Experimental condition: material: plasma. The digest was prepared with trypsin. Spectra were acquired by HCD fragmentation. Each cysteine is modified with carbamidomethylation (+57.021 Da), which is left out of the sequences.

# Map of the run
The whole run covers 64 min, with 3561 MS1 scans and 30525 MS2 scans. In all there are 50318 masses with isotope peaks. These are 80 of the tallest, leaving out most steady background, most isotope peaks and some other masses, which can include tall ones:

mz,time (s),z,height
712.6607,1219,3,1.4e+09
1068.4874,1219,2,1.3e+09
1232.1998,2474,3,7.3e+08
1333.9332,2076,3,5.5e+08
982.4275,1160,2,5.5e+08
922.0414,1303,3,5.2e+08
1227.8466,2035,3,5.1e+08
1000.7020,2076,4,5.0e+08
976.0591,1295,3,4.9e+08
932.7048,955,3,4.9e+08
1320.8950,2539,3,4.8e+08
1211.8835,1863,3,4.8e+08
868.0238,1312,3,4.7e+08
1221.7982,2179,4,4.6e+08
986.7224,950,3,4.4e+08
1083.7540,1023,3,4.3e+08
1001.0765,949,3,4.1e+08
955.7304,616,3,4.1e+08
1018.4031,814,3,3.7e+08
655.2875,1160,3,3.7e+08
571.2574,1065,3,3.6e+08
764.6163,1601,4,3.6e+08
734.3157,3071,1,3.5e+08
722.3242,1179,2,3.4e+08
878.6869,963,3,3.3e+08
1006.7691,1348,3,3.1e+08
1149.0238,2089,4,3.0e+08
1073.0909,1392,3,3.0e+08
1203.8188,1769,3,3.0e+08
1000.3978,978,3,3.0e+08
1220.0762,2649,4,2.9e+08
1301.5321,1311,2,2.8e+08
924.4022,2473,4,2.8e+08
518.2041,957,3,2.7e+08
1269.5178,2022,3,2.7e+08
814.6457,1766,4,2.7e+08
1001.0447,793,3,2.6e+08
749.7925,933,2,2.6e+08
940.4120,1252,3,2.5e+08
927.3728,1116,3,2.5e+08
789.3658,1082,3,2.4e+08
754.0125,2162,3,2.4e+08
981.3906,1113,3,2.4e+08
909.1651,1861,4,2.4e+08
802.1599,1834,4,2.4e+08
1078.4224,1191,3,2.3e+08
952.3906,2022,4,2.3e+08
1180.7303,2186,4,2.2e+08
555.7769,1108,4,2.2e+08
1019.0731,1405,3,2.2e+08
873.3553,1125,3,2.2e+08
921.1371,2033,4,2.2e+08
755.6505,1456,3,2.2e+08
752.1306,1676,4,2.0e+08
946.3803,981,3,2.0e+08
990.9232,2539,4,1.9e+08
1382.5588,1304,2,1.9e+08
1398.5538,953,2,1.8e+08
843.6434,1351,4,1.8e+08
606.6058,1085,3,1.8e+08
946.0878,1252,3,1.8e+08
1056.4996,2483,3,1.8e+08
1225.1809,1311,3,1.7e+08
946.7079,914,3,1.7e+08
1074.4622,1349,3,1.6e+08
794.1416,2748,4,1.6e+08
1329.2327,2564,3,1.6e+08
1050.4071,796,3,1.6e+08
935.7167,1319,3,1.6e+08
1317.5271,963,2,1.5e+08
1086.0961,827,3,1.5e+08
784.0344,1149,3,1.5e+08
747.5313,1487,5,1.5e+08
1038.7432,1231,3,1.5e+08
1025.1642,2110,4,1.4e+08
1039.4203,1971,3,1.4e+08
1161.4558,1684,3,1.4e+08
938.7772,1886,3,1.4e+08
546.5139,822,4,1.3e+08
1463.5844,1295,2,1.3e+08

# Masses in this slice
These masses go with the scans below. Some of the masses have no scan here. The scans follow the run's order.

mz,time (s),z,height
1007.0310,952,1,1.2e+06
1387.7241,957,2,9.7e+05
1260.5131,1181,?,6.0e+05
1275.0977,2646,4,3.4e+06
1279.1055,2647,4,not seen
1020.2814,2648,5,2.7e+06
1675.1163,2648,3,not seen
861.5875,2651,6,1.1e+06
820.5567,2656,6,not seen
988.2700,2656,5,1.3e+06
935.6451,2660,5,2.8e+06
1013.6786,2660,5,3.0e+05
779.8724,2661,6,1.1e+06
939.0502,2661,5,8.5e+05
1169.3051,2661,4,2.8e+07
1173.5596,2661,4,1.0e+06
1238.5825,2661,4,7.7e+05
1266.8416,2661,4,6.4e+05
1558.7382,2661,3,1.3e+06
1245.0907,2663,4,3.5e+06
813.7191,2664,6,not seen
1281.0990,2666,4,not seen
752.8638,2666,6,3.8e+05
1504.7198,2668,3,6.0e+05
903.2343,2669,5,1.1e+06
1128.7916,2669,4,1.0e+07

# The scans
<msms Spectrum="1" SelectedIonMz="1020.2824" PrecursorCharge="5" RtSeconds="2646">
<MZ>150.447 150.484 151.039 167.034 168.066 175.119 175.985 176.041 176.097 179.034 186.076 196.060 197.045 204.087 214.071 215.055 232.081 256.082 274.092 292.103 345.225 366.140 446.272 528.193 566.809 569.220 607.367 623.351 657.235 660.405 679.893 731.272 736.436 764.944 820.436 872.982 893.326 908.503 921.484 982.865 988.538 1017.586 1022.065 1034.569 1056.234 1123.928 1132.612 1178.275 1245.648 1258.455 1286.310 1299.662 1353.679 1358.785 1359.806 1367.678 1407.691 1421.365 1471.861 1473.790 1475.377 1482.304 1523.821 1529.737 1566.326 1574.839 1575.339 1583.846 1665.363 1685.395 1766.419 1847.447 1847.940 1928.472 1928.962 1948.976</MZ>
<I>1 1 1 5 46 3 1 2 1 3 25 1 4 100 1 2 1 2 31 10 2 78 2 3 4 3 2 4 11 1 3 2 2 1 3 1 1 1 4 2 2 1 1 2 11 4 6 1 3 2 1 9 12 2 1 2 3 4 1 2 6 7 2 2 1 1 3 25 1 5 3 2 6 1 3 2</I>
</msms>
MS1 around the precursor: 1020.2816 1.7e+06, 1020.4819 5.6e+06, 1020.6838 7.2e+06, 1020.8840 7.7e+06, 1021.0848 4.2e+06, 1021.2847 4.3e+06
Match: LSLHRPALEDLLLGSEANLTCTLTGLR carrying about 2134 Da of N-glycan of unsettled composition
Conf.: highly likely
Peaks accounted for:
204.087 HexNAc
366.140 HexHexNAc
168.066 HexNAc-2H2O
1583.846 Y1 2+
186.076 HexNAc-H2O
1056.234 Y1 3+
1482.304 Y0 2+
1132.612 b10
1847.940 Y4 2+ iso1
1685.395 Y2 2+
921.484 y8
566.809 b10 2+
623.351 b11 2+
1123.928 Y2 3+
528.193 Hex2HexNAc
679.893 b12 2+
1766.419 Y3 2+
820.436 y7
1928.962 Y5 2+ iso1
175.119 y1
736.436 b13 2+
1847.447 Y4 2+
446.272 y4
345.225 y3
607.367 b5
1358.785 b12
1034.569 y9
988.538 Y0 3+
1471.861 b13
908.503 b17 2+
872.982 b16 2+
660.405 y6
1017.586 b9
1928.472 Y5 2+
1022.065 b19 2+
764.944 b14 2+

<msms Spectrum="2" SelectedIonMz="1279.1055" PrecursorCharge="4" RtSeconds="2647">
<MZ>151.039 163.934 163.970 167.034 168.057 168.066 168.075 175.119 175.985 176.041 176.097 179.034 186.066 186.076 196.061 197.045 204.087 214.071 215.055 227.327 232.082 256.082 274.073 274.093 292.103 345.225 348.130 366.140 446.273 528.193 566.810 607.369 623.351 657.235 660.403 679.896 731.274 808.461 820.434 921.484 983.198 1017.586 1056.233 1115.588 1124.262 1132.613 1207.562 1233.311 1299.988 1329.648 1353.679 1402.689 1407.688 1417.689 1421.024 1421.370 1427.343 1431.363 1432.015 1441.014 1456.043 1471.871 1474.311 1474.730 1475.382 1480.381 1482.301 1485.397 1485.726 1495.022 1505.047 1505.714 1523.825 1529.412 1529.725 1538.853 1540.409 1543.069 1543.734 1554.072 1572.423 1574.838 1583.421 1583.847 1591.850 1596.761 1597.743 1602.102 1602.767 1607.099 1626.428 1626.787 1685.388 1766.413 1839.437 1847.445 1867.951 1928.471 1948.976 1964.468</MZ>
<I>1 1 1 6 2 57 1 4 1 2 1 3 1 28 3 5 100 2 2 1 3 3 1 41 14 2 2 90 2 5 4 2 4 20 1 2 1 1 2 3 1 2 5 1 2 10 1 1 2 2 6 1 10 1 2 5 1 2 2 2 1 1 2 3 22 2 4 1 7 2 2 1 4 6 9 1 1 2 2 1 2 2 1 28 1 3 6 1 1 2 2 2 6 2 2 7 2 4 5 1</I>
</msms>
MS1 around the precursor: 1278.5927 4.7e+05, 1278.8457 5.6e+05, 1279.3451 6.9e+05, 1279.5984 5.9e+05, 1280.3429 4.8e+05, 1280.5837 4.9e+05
Match: LSLHRPALEDLLLGSEANLTCTLTGLR with an N-glycan of about 2150 Da, composition not settled
Conf.: highly likely
Peaks accounted for:
204.087 HexNAc
366.140 HexHexNAc
168.066 HexNAc-2H2O
186.076 HexNAc-H2O
1583.847 Y1 2+
1132.613 b10
1847.445 Y4 2+
1685.388 Y2 2+
528.193 Hex2HexNAc
1056.233 Y1 3+
1928.471 Y5 2+
1482.301 Y0 2+
175.119 y1
623.351 b11 2+
566.810 b10 2+
1474.730 y14-H2O
921.484 y8
345.225 y3
607.369 b5
679.896 b12 2+
820.434 y7
1766.413 Y3 2+
446.273 y4
1017.586 b9
660.403 y6
808.461 b15 2+
1115.588 b10-NH3
1471.871 b13

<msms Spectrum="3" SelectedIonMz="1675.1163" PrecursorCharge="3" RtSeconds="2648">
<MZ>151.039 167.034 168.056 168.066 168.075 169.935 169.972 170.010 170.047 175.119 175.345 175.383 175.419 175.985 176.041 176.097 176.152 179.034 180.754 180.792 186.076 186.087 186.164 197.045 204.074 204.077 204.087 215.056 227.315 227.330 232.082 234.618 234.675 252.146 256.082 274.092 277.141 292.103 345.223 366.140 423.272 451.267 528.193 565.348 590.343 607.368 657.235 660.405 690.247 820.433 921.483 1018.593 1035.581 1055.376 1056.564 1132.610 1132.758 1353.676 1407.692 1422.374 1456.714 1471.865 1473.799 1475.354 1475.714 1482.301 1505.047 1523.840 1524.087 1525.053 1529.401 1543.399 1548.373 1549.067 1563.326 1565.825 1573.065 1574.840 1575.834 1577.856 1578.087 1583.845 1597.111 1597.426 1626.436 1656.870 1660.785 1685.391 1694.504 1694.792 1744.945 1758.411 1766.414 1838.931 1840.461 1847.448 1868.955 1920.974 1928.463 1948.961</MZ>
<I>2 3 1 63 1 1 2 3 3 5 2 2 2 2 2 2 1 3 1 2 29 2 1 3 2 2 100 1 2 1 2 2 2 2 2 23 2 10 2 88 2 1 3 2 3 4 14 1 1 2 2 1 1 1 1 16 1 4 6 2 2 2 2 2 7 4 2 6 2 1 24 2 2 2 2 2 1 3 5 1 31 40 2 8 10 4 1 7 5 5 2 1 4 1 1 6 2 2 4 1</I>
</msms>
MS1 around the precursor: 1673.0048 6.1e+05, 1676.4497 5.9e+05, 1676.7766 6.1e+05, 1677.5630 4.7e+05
Match: LSLHRPALEDLLLGSEAN(HexNAc4Hex5Fuc1NeuAc1)LTCTLTGLR
Conf.: highly likely
Peaks accounted for:
204.087 HexNAc
366.140 HexHexNAc
168.066 HexNAc-2H2O
1583.845 Y1 2+
186.076 HexNAc-H2O
274.092 NeuAc-H2O
1132.610 b10
657.235 HexHexNAcNeuAc
292.103 NeuAc
1685.391 Y2 2+
1475.714 y14-NH3
1847.448 Y4 2+
175.119 y1
607.368 b5
1928.463 Y5 2+
1482.301 Y0 2+
1656.870 Y1+Fuc 2+
1766.414 Y3 2+
528.193 Hex2HexNAc
590.343 b5-NH3
1471.865 b13
1744.945 b16
423.272 a4
921.483 y8
186.087 int. AN
345.223 y3
820.433 y7
451.267 b4
1758.411 Y2+Fuc 2+
660.405 y6

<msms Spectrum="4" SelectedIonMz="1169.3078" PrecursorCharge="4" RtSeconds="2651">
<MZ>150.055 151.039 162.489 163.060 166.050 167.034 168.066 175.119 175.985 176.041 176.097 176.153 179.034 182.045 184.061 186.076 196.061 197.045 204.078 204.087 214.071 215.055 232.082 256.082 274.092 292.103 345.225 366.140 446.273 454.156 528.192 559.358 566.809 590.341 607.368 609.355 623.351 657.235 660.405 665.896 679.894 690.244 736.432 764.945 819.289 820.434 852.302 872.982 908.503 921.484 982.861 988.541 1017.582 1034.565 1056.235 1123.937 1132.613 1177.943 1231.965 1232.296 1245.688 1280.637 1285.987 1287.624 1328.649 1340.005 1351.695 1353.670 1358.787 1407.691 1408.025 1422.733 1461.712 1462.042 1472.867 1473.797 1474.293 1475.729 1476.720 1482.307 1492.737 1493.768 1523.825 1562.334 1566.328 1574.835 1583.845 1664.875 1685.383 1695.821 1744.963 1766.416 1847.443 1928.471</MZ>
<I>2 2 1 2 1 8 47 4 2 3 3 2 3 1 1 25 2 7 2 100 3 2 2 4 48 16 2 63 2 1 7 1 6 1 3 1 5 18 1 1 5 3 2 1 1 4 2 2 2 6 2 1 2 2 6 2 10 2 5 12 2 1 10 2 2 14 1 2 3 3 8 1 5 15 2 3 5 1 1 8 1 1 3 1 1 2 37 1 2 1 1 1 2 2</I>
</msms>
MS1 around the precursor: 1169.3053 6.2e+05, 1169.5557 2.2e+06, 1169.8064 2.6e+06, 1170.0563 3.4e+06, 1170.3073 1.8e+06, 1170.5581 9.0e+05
Match: LSLHRPALEDLLLGSEAN(HexNAc3Hex5NeuAc1)LTCTLTGLR
Conf.: highly likely
Peaks accounted for:
204.087 HexNAc
366.140 HexHexNAc
274.092 NeuAc-H2O
168.066 HexNAc-2H2O
1583.845 Y1 2+
186.076 HexNAc-H2O
657.235 HexHexNAcNeuAc
292.103 NeuAc
1232.296 Y4 3+ iso1
1285.987 Y5 3+
1132.613 b10
1482.307 Y0 2+
528.192 Hex2HexNAc
1056.235 Y1 3+
566.809 b10 2+
921.484 y8
623.351 b11 2+
679.894 b12 2+
1231.965 Y4 3+
175.119 y1
820.434 y7
607.368 b5
1358.787 b12
345.225 y3
1847.443 Y4 2+
1928.471 Y5 2+
446.273 y4
1245.688 b11
1034.565 y9
1685.383 Y2 2+
872.982 b16 2+
1017.582 b9
736.432 b13 2+
908.503 b17 2+
1177.943 Y3 3+
764.945 b14 2+
660.405 y6
988.541 Y0 3+
590.341 b5-NH3
1766.416 Y3 2+
1475.729 y14-NH3
1744.963 b16
559.358 y5
1492.737 y14

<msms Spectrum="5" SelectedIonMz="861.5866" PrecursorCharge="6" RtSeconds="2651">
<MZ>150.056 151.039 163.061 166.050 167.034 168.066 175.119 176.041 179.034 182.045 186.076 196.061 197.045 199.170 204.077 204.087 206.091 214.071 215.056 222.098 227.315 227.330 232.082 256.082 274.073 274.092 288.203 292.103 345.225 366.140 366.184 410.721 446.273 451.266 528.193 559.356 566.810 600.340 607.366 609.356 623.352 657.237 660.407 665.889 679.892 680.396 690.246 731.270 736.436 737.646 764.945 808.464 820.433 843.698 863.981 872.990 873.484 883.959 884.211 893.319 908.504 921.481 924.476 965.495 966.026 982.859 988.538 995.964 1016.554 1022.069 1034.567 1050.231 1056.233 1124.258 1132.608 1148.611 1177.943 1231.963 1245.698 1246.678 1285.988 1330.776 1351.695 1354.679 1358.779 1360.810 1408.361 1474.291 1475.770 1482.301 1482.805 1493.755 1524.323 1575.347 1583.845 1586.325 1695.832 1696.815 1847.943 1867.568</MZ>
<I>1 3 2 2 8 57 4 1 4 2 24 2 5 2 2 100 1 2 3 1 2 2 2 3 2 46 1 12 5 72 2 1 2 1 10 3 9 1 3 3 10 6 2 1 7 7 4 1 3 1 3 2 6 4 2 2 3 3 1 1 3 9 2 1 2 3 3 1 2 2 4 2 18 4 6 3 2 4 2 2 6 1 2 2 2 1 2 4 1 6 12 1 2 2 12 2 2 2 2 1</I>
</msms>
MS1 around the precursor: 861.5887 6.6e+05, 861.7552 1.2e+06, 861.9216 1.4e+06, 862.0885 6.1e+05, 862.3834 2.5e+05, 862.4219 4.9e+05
Match: LSLHRPALEDLLLGSEANLTCTLTGLR, glycosylated (about 2200 Da of glycan, composition uncertain), taking the precursor as the M+1 isotope peak
Conf.: highly likely
Peaks accounted for:
204.087 HexNAc
366.140 HexHexNAc
168.066 HexNAc-2H2O
186.076 HexNAc-H2O
1056.233 Y1 3+
1482.805 Y0 2+ iso1
1583.845 Y1 2+
623.352 b11 2+
528.193 Hex2HexNAc
566.810 b10 2+
921.481 y8
680.396 b12 2+ iso1
679.892 b12 2+
1482.301 Y0 2+
820.433 y7
1132.608 b10
1285.988 Y5 3+
345.225 y3
1231.963 Y4 3+
1034.567 y9
175.119 y1
736.436 b13 2+
988.538 Y0 3+
607.366 b5
908.504 b17 2+
764.945 b14 2+
873.484 b16 2+ iso1
559.356 y5
1148.611 y10
660.407 y6
1358.779 b12
446.273 y4
872.990 b16 2+
863.981 b16-H2O 2+
1022.069 b19 2+
1016.554 y9-H2O
1245.698 b11
808.464 b15 2+
1177.943 Y3 3+
451.266 b4
965.495 y18-NH3 2+
288.203 y2
410.721 y7 2+

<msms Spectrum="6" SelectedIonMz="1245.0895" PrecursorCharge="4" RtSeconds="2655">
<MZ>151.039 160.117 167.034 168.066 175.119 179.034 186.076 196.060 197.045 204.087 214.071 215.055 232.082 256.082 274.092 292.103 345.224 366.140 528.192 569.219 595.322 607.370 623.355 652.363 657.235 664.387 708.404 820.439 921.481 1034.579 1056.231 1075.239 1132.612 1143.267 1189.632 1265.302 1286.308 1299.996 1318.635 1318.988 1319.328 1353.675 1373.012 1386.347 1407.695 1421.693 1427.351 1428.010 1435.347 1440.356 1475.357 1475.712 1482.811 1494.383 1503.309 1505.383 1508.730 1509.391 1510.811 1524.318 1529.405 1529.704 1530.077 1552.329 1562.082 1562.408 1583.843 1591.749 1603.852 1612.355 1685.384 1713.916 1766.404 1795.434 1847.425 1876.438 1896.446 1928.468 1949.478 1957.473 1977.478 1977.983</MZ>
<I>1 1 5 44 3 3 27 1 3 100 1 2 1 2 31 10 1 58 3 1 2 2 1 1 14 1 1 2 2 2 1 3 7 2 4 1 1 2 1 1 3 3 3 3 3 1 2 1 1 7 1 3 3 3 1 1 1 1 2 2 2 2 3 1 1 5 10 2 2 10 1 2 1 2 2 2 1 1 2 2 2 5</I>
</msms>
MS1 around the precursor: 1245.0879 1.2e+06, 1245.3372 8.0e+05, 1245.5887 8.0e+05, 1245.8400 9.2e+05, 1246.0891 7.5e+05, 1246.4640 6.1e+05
Match: LSLHRPALEDLLLGSEANLTCTLTGLR, glycosylated (about 2013 Da of glycan, composition uncertain), taking the precursor as the M+1 isotope peak
Conf.: highly likely
Peaks accounted for:
204.087 HexNAc
366.140 HexHexNAc
168.066 HexNAc-2H2O
186.076 HexNAc-H2O
1583.843 Y1 2+
1132.612 b10
528.192 Hex2HexNAc
175.119 y1
1475.712 y14-NH3
921.481 y8
1847.425 Y4 2+
820.439 y7
607.370 b5
1034.579 y9
623.355 b11 2+
1056.231 Y1 3+
1766.404 Y3 2+
1928.468 Y5 2+
1685.384 Y2 2+
345.224 y3

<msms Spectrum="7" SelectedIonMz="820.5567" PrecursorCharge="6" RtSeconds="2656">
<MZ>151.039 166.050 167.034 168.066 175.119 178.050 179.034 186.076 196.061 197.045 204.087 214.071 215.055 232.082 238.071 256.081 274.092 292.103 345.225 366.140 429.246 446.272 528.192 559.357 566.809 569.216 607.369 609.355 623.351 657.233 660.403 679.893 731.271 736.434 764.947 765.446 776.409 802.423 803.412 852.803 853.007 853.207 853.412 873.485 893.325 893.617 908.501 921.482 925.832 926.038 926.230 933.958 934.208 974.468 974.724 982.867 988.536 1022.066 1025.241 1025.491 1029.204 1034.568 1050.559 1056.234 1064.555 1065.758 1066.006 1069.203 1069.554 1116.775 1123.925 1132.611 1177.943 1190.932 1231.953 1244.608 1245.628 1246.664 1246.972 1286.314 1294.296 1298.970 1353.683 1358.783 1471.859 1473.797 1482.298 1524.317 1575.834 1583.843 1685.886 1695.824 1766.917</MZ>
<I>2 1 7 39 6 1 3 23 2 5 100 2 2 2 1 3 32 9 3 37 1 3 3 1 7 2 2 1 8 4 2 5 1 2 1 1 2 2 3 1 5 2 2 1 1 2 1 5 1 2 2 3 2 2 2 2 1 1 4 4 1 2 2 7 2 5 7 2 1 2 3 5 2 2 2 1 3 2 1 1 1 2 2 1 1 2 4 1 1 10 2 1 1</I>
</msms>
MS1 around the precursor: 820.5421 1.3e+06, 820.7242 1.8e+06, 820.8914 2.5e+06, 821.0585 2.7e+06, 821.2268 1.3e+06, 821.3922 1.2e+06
Match: LSLHRPALEDLLLGSEAN(HexNAc5Hex4NeuAc1)LTCTLTGLR
Conf.: highly likely
Peaks accounted for:
204.087 HexNAc
168.066 HexNAc-2H2O
366.140 HexHexNAc
274.092 NeuAc-H2O
186.076 HexNAc-H2O
1583.843 Y1 2+
292.103 NeuAc
623.351 b11 2+
1056.234 Y1 3+
566.809 b10 2+
175.119 y1
921.482 y8
1132.611 b10
679.893 b12 2+
657.233 HexHexNAcNeuAc
1482.298 Y0 2+
1123.925 Y2 3+
803.412 y15 2+
345.225 y3
446.272 y4
528.192 Hex2HexNAc
660.403 y6
607.369 b5
802.423 b22 3+
736.434 b13 2+
1177.943 Y3 3+
1034.568 y9
1231.953 Y4 3+
988.536 Y0 3+
1471.859 b13
1358.783 b12
429.246 y4-NH3
765.446 b14 2+ iso1
559.357 y5
908.501 b17 2+
764.947 b14 2+
1022.066 b19 2+

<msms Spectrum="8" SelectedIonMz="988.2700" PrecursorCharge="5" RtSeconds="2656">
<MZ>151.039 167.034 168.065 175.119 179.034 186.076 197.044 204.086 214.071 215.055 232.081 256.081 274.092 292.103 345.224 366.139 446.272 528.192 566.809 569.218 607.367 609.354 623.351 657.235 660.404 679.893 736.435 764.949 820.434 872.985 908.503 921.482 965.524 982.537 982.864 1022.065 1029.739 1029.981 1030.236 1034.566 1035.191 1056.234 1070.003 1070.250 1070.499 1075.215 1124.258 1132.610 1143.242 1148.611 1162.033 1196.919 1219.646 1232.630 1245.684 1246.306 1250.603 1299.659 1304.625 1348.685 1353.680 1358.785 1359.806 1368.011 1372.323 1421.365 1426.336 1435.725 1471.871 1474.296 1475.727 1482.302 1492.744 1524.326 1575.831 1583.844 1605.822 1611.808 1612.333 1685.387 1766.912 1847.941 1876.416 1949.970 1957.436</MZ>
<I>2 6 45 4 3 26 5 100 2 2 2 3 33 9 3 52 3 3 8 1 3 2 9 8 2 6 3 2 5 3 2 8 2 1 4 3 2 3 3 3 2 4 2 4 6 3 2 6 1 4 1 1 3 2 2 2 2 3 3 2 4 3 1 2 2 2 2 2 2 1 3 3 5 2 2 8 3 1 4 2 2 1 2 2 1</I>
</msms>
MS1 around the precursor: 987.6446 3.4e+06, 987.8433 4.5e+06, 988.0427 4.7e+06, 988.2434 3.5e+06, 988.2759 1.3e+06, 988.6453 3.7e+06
Match: LSLHRPALEDLLLGSEANLTCTLTGLR plus an N-glycan near 1972 Da; its composition is open, taking the precursor as the M+2 isotope peak
Conf.: highly likely
Peaks accounted for:
204.086 HexNAc
366.139 HexHexNAc
168.065 HexNAc-2H2O
186.076 HexNAc-H2O
623.351 b11 2+
1583.844 Y1 2+
921.482 y8
566.809 b10 2+
679.893 b12 2+
1132.610 b10
1492.744 y14
820.434 y7
1056.234 Y1 3+
175.119 y1
1148.611 y10
1219.646 y11
736.435 b13 2+
1034.566 y9
345.224 y3
528.192 Hex2HexNAc
1022.065 b19 2+
1358.785 b12
607.367 b5
446.272 y4
1475.727 y14-NH3
1482.302 Y0 2+
872.985 b16 2+
1605.822 y15
660.404 y6
908.503 b17 2+
764.949 b14 2+
1435.725 y13
1471.871 b13
1348.685 y12
965.524 b18 2+
1685.387 Y2 2+

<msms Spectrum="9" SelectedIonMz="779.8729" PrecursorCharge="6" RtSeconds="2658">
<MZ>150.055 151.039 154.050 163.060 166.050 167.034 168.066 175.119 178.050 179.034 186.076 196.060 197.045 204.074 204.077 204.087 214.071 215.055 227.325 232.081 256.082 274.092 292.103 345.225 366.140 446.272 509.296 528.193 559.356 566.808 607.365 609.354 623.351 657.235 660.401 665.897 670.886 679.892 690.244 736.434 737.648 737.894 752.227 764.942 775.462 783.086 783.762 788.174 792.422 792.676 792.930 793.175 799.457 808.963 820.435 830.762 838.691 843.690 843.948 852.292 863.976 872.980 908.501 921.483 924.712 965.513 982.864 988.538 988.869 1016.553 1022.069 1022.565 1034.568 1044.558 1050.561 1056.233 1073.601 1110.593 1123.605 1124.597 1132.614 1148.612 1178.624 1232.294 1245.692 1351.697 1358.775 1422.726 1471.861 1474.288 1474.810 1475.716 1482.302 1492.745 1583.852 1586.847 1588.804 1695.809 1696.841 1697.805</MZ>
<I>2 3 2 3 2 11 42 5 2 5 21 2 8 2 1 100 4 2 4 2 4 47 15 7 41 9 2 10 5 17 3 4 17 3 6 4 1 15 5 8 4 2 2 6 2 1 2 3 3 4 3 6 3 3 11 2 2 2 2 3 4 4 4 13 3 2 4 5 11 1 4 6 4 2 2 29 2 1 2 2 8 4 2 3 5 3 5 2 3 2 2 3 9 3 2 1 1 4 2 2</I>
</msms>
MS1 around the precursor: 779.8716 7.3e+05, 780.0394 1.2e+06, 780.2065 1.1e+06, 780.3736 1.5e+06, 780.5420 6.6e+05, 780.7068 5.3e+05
Match: LSLHRPALEDLLLGSEAN(HexNAc3Hex5NeuAc1)LTCTLTGLR
Conf.: highly likely
Peaks accounted for:
204.087 HexNAc
274.092 NeuAc-H2O
168.066 HexNAc-2H2O
366.140 HexHexNAc
1056.233 Y1 3+
186.076 HexNAc-H2O
566.808 b10 2+
623.351 b11 2+
292.103 NeuAc
679.892 b12 2+
921.483 y8
988.869 Y0 3+ iso1
820.435 y7
528.193 Hex2HexNAc
446.272 y4
1482.302 Y0 2+
1132.614 b10
736.434 b13 2+
345.225 y3
1022.565 b19 2+ iso1
764.942 b14 2+
660.401 y6
793.175 Y1 4+ iso3
1358.775 b12
175.119 y1
988.538 Y0 3+
559.356 y5
1245.692 b11
872.980 b16 2+
1034.568 y9
1148.612 y10
908.501 b17 2+
863.976 b16-H2O 2+
1022.069 b19 2+
792.676 Y1 4+ iso1
792.930 Y1 4+ iso2
1475.716 y14-NH3
1492.745 y14
657.235 HexHexNAcNeuAc
799.457 b15-H2O 2+
792.422 Y1 4+
1471.861 b13
607.365 b5
1583.852 Y1 2+
509.296 b9 2+
965.513 b18 2+
775.462 b7
670.886 b12-H2O 2+
1588.804 y15-NH3
1016.553 y9-H2O

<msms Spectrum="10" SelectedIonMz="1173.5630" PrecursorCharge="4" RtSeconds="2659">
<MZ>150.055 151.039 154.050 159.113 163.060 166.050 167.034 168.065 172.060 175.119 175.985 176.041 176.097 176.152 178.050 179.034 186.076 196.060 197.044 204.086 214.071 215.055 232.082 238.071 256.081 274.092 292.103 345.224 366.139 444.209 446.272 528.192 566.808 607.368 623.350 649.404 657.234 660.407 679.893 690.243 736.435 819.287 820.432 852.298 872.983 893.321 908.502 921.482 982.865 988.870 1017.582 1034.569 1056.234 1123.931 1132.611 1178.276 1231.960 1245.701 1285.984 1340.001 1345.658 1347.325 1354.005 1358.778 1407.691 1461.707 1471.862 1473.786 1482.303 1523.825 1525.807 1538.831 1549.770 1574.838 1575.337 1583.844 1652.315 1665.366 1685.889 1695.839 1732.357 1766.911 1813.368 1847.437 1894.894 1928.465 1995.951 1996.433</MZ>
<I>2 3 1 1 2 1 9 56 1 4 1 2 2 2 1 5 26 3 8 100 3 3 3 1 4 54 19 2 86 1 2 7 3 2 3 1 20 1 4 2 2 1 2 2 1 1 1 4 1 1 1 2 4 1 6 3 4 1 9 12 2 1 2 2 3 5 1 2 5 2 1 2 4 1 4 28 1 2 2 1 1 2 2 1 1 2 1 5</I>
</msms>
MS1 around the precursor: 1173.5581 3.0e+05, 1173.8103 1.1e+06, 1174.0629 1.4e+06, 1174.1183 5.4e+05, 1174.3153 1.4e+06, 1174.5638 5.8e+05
Match: LSLHRPALEDLLLGSEANLTCTLTGLR with an N-glycan of about 1728 Da, composition not settled
Conf.: highly likely
Peaks accounted for:
204.086 HexNAc
366.139 HexHexNAc
168.065 HexNAc-2H2O
1583.844 Y1 2+
186.076 HexNAc-H2O
1285.984 Y5 3+
528.192 Hex2HexNAc
1132.611 b10
1482.303 Y0 2+
1056.234 Y1 3+
1231.960 Y4 3+
175.119 y1
921.482 y8
679.893 b12 2+
623.350 b11 2+
566.808 b10 2+
820.432 y7
607.368 b5
1928.465 Y5 2+
446.272 y4
345.224 y3
1034.569 y9
1358.778 b12
736.435 b13 2+
1123.931 Y2 3+
660.407 y6
872.983 b16 2+
1017.582 b9
1847.437 Y4 2+
908.502 b17 2+
1245.701 b11
1471.862 b13

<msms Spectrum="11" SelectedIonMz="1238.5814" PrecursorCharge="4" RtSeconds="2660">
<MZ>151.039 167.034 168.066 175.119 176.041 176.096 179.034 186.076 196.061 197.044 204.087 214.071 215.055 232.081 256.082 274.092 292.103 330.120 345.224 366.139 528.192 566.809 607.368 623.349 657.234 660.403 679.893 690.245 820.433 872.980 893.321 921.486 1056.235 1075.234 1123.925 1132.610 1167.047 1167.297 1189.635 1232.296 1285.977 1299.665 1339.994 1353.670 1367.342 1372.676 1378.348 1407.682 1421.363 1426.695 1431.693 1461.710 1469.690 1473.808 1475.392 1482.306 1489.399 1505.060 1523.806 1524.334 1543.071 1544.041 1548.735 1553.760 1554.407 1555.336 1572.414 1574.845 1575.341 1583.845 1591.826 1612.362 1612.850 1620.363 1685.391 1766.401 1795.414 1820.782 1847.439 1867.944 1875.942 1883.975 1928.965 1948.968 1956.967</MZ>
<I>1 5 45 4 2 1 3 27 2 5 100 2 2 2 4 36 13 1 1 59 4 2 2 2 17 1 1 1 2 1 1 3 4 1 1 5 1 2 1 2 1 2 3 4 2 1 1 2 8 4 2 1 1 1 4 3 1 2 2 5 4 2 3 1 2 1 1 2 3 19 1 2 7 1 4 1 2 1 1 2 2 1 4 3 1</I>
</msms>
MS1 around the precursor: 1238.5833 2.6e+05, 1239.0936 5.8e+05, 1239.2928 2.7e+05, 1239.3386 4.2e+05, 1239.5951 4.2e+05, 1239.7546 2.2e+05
Match: LSLHRPALEDLLLGSEANLTCTLTGLR carrying about 1988 Da of N-glycan of unsettled composition
Conf.: highly likely
Peaks accounted for:
204.087 HexNAc
366.139 HexHexNAc
168.066 HexNAc-2H2O
186.076 HexNAc-H2O
1583.845 Y1 2+
1132.610 b10
528.192 Hex2HexNAc
1685.391 Y2 2+
1056.235 Y1 3+
175.119 y1
1482.306 Y0 2+
921.486 y8
566.809 b10 2+
607.368 b5
820.433 y7
623.349 b11 2+
1285.977 Y5 3+
345.224 y3
1123.925 Y2 3+
1766.401 Y3 2+
1847.439 Y4 2+
872.980 b16 2+
679.893 b12 2+
660.403 y6

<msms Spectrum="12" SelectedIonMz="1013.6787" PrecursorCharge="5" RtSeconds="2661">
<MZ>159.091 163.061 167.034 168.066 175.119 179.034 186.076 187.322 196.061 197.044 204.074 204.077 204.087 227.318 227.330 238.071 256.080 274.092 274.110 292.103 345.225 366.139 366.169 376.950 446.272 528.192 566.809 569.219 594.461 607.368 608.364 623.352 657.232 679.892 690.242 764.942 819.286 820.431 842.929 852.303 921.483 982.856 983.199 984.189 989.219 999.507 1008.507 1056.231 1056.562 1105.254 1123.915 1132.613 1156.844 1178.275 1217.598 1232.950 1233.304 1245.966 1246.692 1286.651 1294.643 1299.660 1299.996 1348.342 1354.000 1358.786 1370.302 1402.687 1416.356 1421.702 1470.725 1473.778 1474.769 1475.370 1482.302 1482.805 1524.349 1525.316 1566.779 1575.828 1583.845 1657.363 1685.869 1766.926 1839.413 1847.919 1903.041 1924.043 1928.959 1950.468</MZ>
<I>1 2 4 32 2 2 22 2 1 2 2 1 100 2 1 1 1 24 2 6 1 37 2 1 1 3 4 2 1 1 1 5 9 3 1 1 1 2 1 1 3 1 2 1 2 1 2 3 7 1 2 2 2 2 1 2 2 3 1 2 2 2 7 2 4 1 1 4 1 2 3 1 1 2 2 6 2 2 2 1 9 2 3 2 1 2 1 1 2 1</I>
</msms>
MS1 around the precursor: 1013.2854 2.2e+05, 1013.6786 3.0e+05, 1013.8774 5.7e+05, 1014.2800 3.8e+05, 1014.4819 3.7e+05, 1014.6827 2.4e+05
Match: LSLHRPALEDLLLGSEANLTCTLTGLR plus an N-glycan near 2101 Da; its composition is open
Conf.: highly likely
Peaks accounted for:
204.087 HexNAc
366.139 HexHexNAc
168.066 HexNAc-2H2O
274.092 NeuAc-H2O
186.076 HexNAc-H2O
1583.845 Y1 2+
657.232 HexHexNAcNeuAc
1056.562 Y1 3+ iso1
292.103 NeuAc
1482.805 Y0 2+ iso1
623.352 b11 2+
566.809 b10 2+
921.483 y8
528.192 Hex2HexNAc
1056.231 Y1 3+
679.892 b12 2+
1132.613 b10
175.119 y1
1482.302 Y0 2+
820.431 y7
1123.915 Y2 3+
446.272 y4
345.225 y3
1358.786 b12
607.368 b5
764.942 b14 2+

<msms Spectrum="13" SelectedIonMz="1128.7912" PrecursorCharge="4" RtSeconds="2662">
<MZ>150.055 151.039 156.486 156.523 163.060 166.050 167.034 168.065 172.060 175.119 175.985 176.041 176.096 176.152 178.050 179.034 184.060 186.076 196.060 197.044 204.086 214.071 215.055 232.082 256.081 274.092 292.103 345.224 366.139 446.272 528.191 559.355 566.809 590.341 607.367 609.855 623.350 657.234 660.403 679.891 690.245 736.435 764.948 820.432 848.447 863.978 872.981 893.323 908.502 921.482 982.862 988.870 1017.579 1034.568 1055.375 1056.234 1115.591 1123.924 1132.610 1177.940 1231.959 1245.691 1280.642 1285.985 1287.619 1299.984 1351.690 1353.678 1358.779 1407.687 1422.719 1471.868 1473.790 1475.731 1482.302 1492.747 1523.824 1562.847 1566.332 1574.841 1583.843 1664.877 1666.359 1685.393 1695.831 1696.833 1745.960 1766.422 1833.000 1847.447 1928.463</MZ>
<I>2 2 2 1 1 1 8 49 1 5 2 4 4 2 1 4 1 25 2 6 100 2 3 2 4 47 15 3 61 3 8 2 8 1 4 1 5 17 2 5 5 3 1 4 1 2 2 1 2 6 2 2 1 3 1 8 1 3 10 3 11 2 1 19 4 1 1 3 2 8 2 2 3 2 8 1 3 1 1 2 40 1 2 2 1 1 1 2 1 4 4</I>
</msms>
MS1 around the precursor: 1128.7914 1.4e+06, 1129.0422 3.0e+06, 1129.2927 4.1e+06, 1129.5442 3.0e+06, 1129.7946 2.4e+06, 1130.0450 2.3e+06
Match: LSLHRPALEDLLLGSEAN(HexNAc3Hex4NeuAc1)LTCTLTGLR
Conf.: highly likely
Peaks accounted for:
204.086 HexNAc
366.139 HexHexNAc
168.065 HexNAc-2H2O
274.092 NeuAc-H2O
1583.843 Y1 2+
186.076 HexNAc-H2O
1285.985 Y5 3+
657.234 HexHexNAcNeuAc
292.103 NeuAc
1231.959 Y4 3+
1132.610 b10
1482.302 Y0 2+
1056.234 Y1 3+
528.191 Hex2HexNAc
566.809 b10 2+
921.482 y8
623.350 b11 2+
175.119 y1
679.891 b12 2+
1928.463 Y5 2+
1847.447 Y4 2+
820.432 y7
607.367 b5
736.435 b13 2+
1177.940 Y3 3+
1034.568 y9
345.224 y3
446.272 y4
1123.924 Y2 3+
1358.779 b12
1685.393 Y2 2+
660.403 y6
1471.868 b13
559.355 y5
908.502 b17 2+
872.981 b16 2+
863.978 b16-H2O 2+
1245.691 b11
1766.422 Y3 2+
764.948 b14 2+
1115.591 b10-NH3
590.341 b5-NH3
1492.747 y14
1017.579 b9

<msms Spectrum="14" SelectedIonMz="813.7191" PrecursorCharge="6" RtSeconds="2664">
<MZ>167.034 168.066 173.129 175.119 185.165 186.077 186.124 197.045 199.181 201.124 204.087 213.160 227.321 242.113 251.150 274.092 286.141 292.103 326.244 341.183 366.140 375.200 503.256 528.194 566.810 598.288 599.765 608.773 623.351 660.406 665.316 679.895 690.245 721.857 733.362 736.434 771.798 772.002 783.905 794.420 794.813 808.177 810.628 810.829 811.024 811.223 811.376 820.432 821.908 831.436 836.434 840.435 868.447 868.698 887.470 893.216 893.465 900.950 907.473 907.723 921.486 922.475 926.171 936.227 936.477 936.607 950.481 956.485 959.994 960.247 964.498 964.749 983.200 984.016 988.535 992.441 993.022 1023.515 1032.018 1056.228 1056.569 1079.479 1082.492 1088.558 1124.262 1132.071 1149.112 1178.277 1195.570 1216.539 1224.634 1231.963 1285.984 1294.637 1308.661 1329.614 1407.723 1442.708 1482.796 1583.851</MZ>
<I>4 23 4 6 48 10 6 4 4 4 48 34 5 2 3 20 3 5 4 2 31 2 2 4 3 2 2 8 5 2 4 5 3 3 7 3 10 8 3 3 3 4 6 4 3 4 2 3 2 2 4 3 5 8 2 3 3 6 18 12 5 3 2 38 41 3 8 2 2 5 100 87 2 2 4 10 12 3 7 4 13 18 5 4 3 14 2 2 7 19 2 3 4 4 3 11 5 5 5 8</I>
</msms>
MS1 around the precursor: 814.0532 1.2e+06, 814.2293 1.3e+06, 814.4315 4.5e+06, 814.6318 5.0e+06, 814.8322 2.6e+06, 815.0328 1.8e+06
Match: LSLHRPALEDLLLGSEAN(HexNAc4Hex5NeuAc1)LTCTLTGLR
Conf.: highly likely
Peaks accounted for:
204.087 HexNAc
366.140 HexHexNAc
168.066 HexNAc-2H2O
274.092 NeuAc-H2O
1056.569 Y1 3+ iso1
186.077 HexNAc-H2O
1583.851 Y1 2+
175.119 y1
679.895 b12 2+
623.351 b11 2+
292.103 NeuAc
921.486 y8
1056.228 Y1 3+
173.129 a2
528.194 Hex2HexNAc
201.124 b2
988.535 Y0 3+
1285.984 Y5 3+
794.420 y15-H2O 2+
736.434 b13 2+
820.432 y7
1231.963 Y4 3+
566.810 b10 2+
660.406 y6

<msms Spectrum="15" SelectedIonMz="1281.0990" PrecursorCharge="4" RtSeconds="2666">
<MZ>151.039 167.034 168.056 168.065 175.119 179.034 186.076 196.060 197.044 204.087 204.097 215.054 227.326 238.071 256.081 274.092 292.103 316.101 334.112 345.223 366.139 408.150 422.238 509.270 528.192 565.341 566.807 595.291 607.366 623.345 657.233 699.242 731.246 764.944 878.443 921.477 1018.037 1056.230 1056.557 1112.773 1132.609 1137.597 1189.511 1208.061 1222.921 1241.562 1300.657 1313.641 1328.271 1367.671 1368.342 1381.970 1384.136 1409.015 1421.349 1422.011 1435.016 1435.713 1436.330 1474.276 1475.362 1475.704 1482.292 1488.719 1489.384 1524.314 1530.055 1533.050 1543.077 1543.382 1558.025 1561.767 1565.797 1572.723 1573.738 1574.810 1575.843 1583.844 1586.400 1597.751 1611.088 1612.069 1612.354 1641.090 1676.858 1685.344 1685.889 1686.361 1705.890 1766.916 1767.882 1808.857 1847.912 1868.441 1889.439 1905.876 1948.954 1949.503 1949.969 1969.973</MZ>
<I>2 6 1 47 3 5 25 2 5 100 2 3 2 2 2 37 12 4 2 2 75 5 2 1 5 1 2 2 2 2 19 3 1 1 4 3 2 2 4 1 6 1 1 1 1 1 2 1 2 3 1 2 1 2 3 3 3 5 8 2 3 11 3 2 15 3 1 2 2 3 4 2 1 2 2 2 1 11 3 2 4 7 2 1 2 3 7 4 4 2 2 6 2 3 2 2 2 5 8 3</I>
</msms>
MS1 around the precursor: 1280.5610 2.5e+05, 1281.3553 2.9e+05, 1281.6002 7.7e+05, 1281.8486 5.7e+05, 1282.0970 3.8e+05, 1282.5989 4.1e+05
Match: LSLHRPALEDLLLGSEAN(HexNAc6Hex4NeuAc1)LTCTLTGLR
Conf.: highly likely
Peaks accounted for:
204.087 HexNAc
366.139 HexHexNAc
168.065 HexNAc-2H2O
274.092 NeuAc-H2O
186.076 HexNAc-H2O
657.233 HexHexNAcNeuAc
292.103 NeuAc
1475.704 y14-NH3
1583.844 Y1 2+
1132.609 b10
1435.713 y13
528.192 Hex2HexNAc
1056.557 Y1 3+ iso1
175.119 y1
921.477 y8
1482.292 Y0 2+
566.807 b10 2+
1056.230 Y1 3+
623.345 b11 2+
345.223 y3
607.366 b5
764.944 b14 2+
509.270 y9-NH3 2+

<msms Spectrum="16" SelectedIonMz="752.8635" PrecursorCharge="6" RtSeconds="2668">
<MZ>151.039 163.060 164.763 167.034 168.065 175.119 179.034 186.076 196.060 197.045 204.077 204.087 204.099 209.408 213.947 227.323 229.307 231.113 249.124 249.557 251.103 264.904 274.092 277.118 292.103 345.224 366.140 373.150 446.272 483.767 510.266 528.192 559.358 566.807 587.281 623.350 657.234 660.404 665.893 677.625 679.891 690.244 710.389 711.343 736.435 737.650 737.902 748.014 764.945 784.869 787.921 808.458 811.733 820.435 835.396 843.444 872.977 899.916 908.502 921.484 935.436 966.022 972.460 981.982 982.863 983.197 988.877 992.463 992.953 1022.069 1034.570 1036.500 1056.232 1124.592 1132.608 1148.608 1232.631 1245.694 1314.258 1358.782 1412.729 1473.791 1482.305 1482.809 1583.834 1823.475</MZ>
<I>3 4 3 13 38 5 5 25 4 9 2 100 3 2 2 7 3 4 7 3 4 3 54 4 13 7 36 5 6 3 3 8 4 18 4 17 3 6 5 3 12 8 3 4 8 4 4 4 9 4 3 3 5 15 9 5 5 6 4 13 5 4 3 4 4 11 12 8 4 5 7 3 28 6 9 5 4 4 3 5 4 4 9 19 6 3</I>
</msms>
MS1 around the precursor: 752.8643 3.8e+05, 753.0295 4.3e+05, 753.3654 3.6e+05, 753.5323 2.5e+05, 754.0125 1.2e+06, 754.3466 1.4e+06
Match: LSLHRPALEDLLLGSEAN(HexNAc3Hex4NeuAc1)LTCTLTGLR
Conf.: highly likely
Peaks accounted for:
204.087 HexNAc
274.092 NeuAc-H2O
168.065 HexNAc-2H2O
366.140 HexHexNAc
1056.232 Y1 3+
186.076 HexNAc-H2O
1482.809 Y0 2+ iso1
566.807 b10 2+
623.350 b11 2+
820.435 y7
921.484 y8
292.103 NeuAc
679.891 b12 2+
1132.608 b10
764.945 b14 2+
1482.305 Y0 2+
528.192 Hex2HexNAc
736.435 b13 2+
1034.570 y9
345.224 y3
446.272 y4
1583.834 Y1 2+
660.404 y6
1358.782 b12
872.977 b16 2+
175.119 y1
1022.069 b19 2+
1148.608 y10
559.358 y5
908.502 b17 2+
1245.694 b11
657.234 HexHexNAcNeuAc
808.458 b15 2+

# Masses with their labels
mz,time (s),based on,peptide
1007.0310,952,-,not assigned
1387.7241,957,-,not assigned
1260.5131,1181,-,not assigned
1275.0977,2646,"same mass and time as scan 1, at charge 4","LSLHRPALEDLLLGSEANLTCTLTGLR, glycosylated (about 2134 Da of glycan, composition uncertain)"
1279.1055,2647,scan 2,LSLHRPALEDLLLGSEANLTCTLTGLR plus an N-glycan near 2150 Da; its composition is open
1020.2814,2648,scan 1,"LSLHRPALEDLLLGSEANLTCTLTGLR, glycosylated (about 2134 Da of glycan, composition uncertain)"
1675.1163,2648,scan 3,LSLHRPALEDLLLGSEAN(HexNAc4Hex5Fuc1NeuAc1)LTCTLTGLR
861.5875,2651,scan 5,"LSLHRPALEDLLLGSEANLTCTLTGLR, glycosylated (about 2200 Da of glycan, composition uncertain), taking the precursor as the M+1 isotope peak"
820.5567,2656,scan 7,LSLHRPALEDLLLGSEAN(HexNAc5Hex4NeuAc1)LTCTLTGLR
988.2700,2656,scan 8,"LSLHRPALEDLLLGSEANLTCTLTGLR plus an N-glycan near 1972 Da; its composition is open, taking the precursor as the M+2 isotope peak"
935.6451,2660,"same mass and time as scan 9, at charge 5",LSLHRPALEDLLLGSEAN(HexNAc3Hex5NeuAc1)LTCTLTGLR
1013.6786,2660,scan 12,LSLHRPALEDLLLGSEANLTCTLTGLR carrying about 2101 Da of N-glycan of unsettled composition
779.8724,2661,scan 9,LSLHRPALEDLLLGSEAN(HexNAc3Hex5NeuAc1)LTCTLTGLR
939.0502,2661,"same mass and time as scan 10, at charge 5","LSLHRPALEDLLLGSEANLTCTLTGLR, glycosylated (about 1728 Da of glycan, composition uncertain)"
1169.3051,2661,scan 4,LSLHRPALEDLLLGSEAN(HexNAc3Hex5NeuAc1)LTCTLTGLR
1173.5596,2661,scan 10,LSLHRPALEDLLLGSEANLTCTLTGLR plus an N-glycan near 1728 Da; its composition is open
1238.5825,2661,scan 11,LSLHRPALEDLLLGSEANLTCTLTGLR carrying about 1988 Da of N-glycan of unsettled composition
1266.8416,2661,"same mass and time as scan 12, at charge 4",LSLHRPALEDLLLGSEANLTCTLTGLR plus an N-glycan near 2101 Da; its composition is open
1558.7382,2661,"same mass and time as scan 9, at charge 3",LSLHRPALEDLLLGSEAN(HexNAc3Hex5NeuAc1)LTCTLTGLR
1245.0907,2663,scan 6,"LSLHRPALEDLLLGSEANLTCTLTGLR, glycosylated (about 2013 Da of glycan, composition uncertain), taking the precursor as the M+1 isotope peak"
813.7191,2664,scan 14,LSLHRPALEDLLLGSEAN(HexNAc4Hex5NeuAc1)LTCTLTGLR
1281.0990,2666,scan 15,LSLHRPALEDLLLGSEAN(HexNAc6Hex4NeuAc1)LTCTLTGLR
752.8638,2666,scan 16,LSLHRPALEDLLLGSEAN(HexNAc3Hex4NeuAc1)LTCTLTGLR
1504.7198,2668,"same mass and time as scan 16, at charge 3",LSLHRPALEDLLLGSEAN(HexNAc3Hex4NeuAc1)LTCTLTGLR
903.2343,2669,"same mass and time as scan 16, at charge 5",LSLHRPALEDLLLGSEAN(HexNAc3Hex4NeuAc1)LTCTLTGLR
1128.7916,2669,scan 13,LSLHRPALEDLLLGSEAN(HexNAc3Hex4NeuAc1)LTCTLTGLR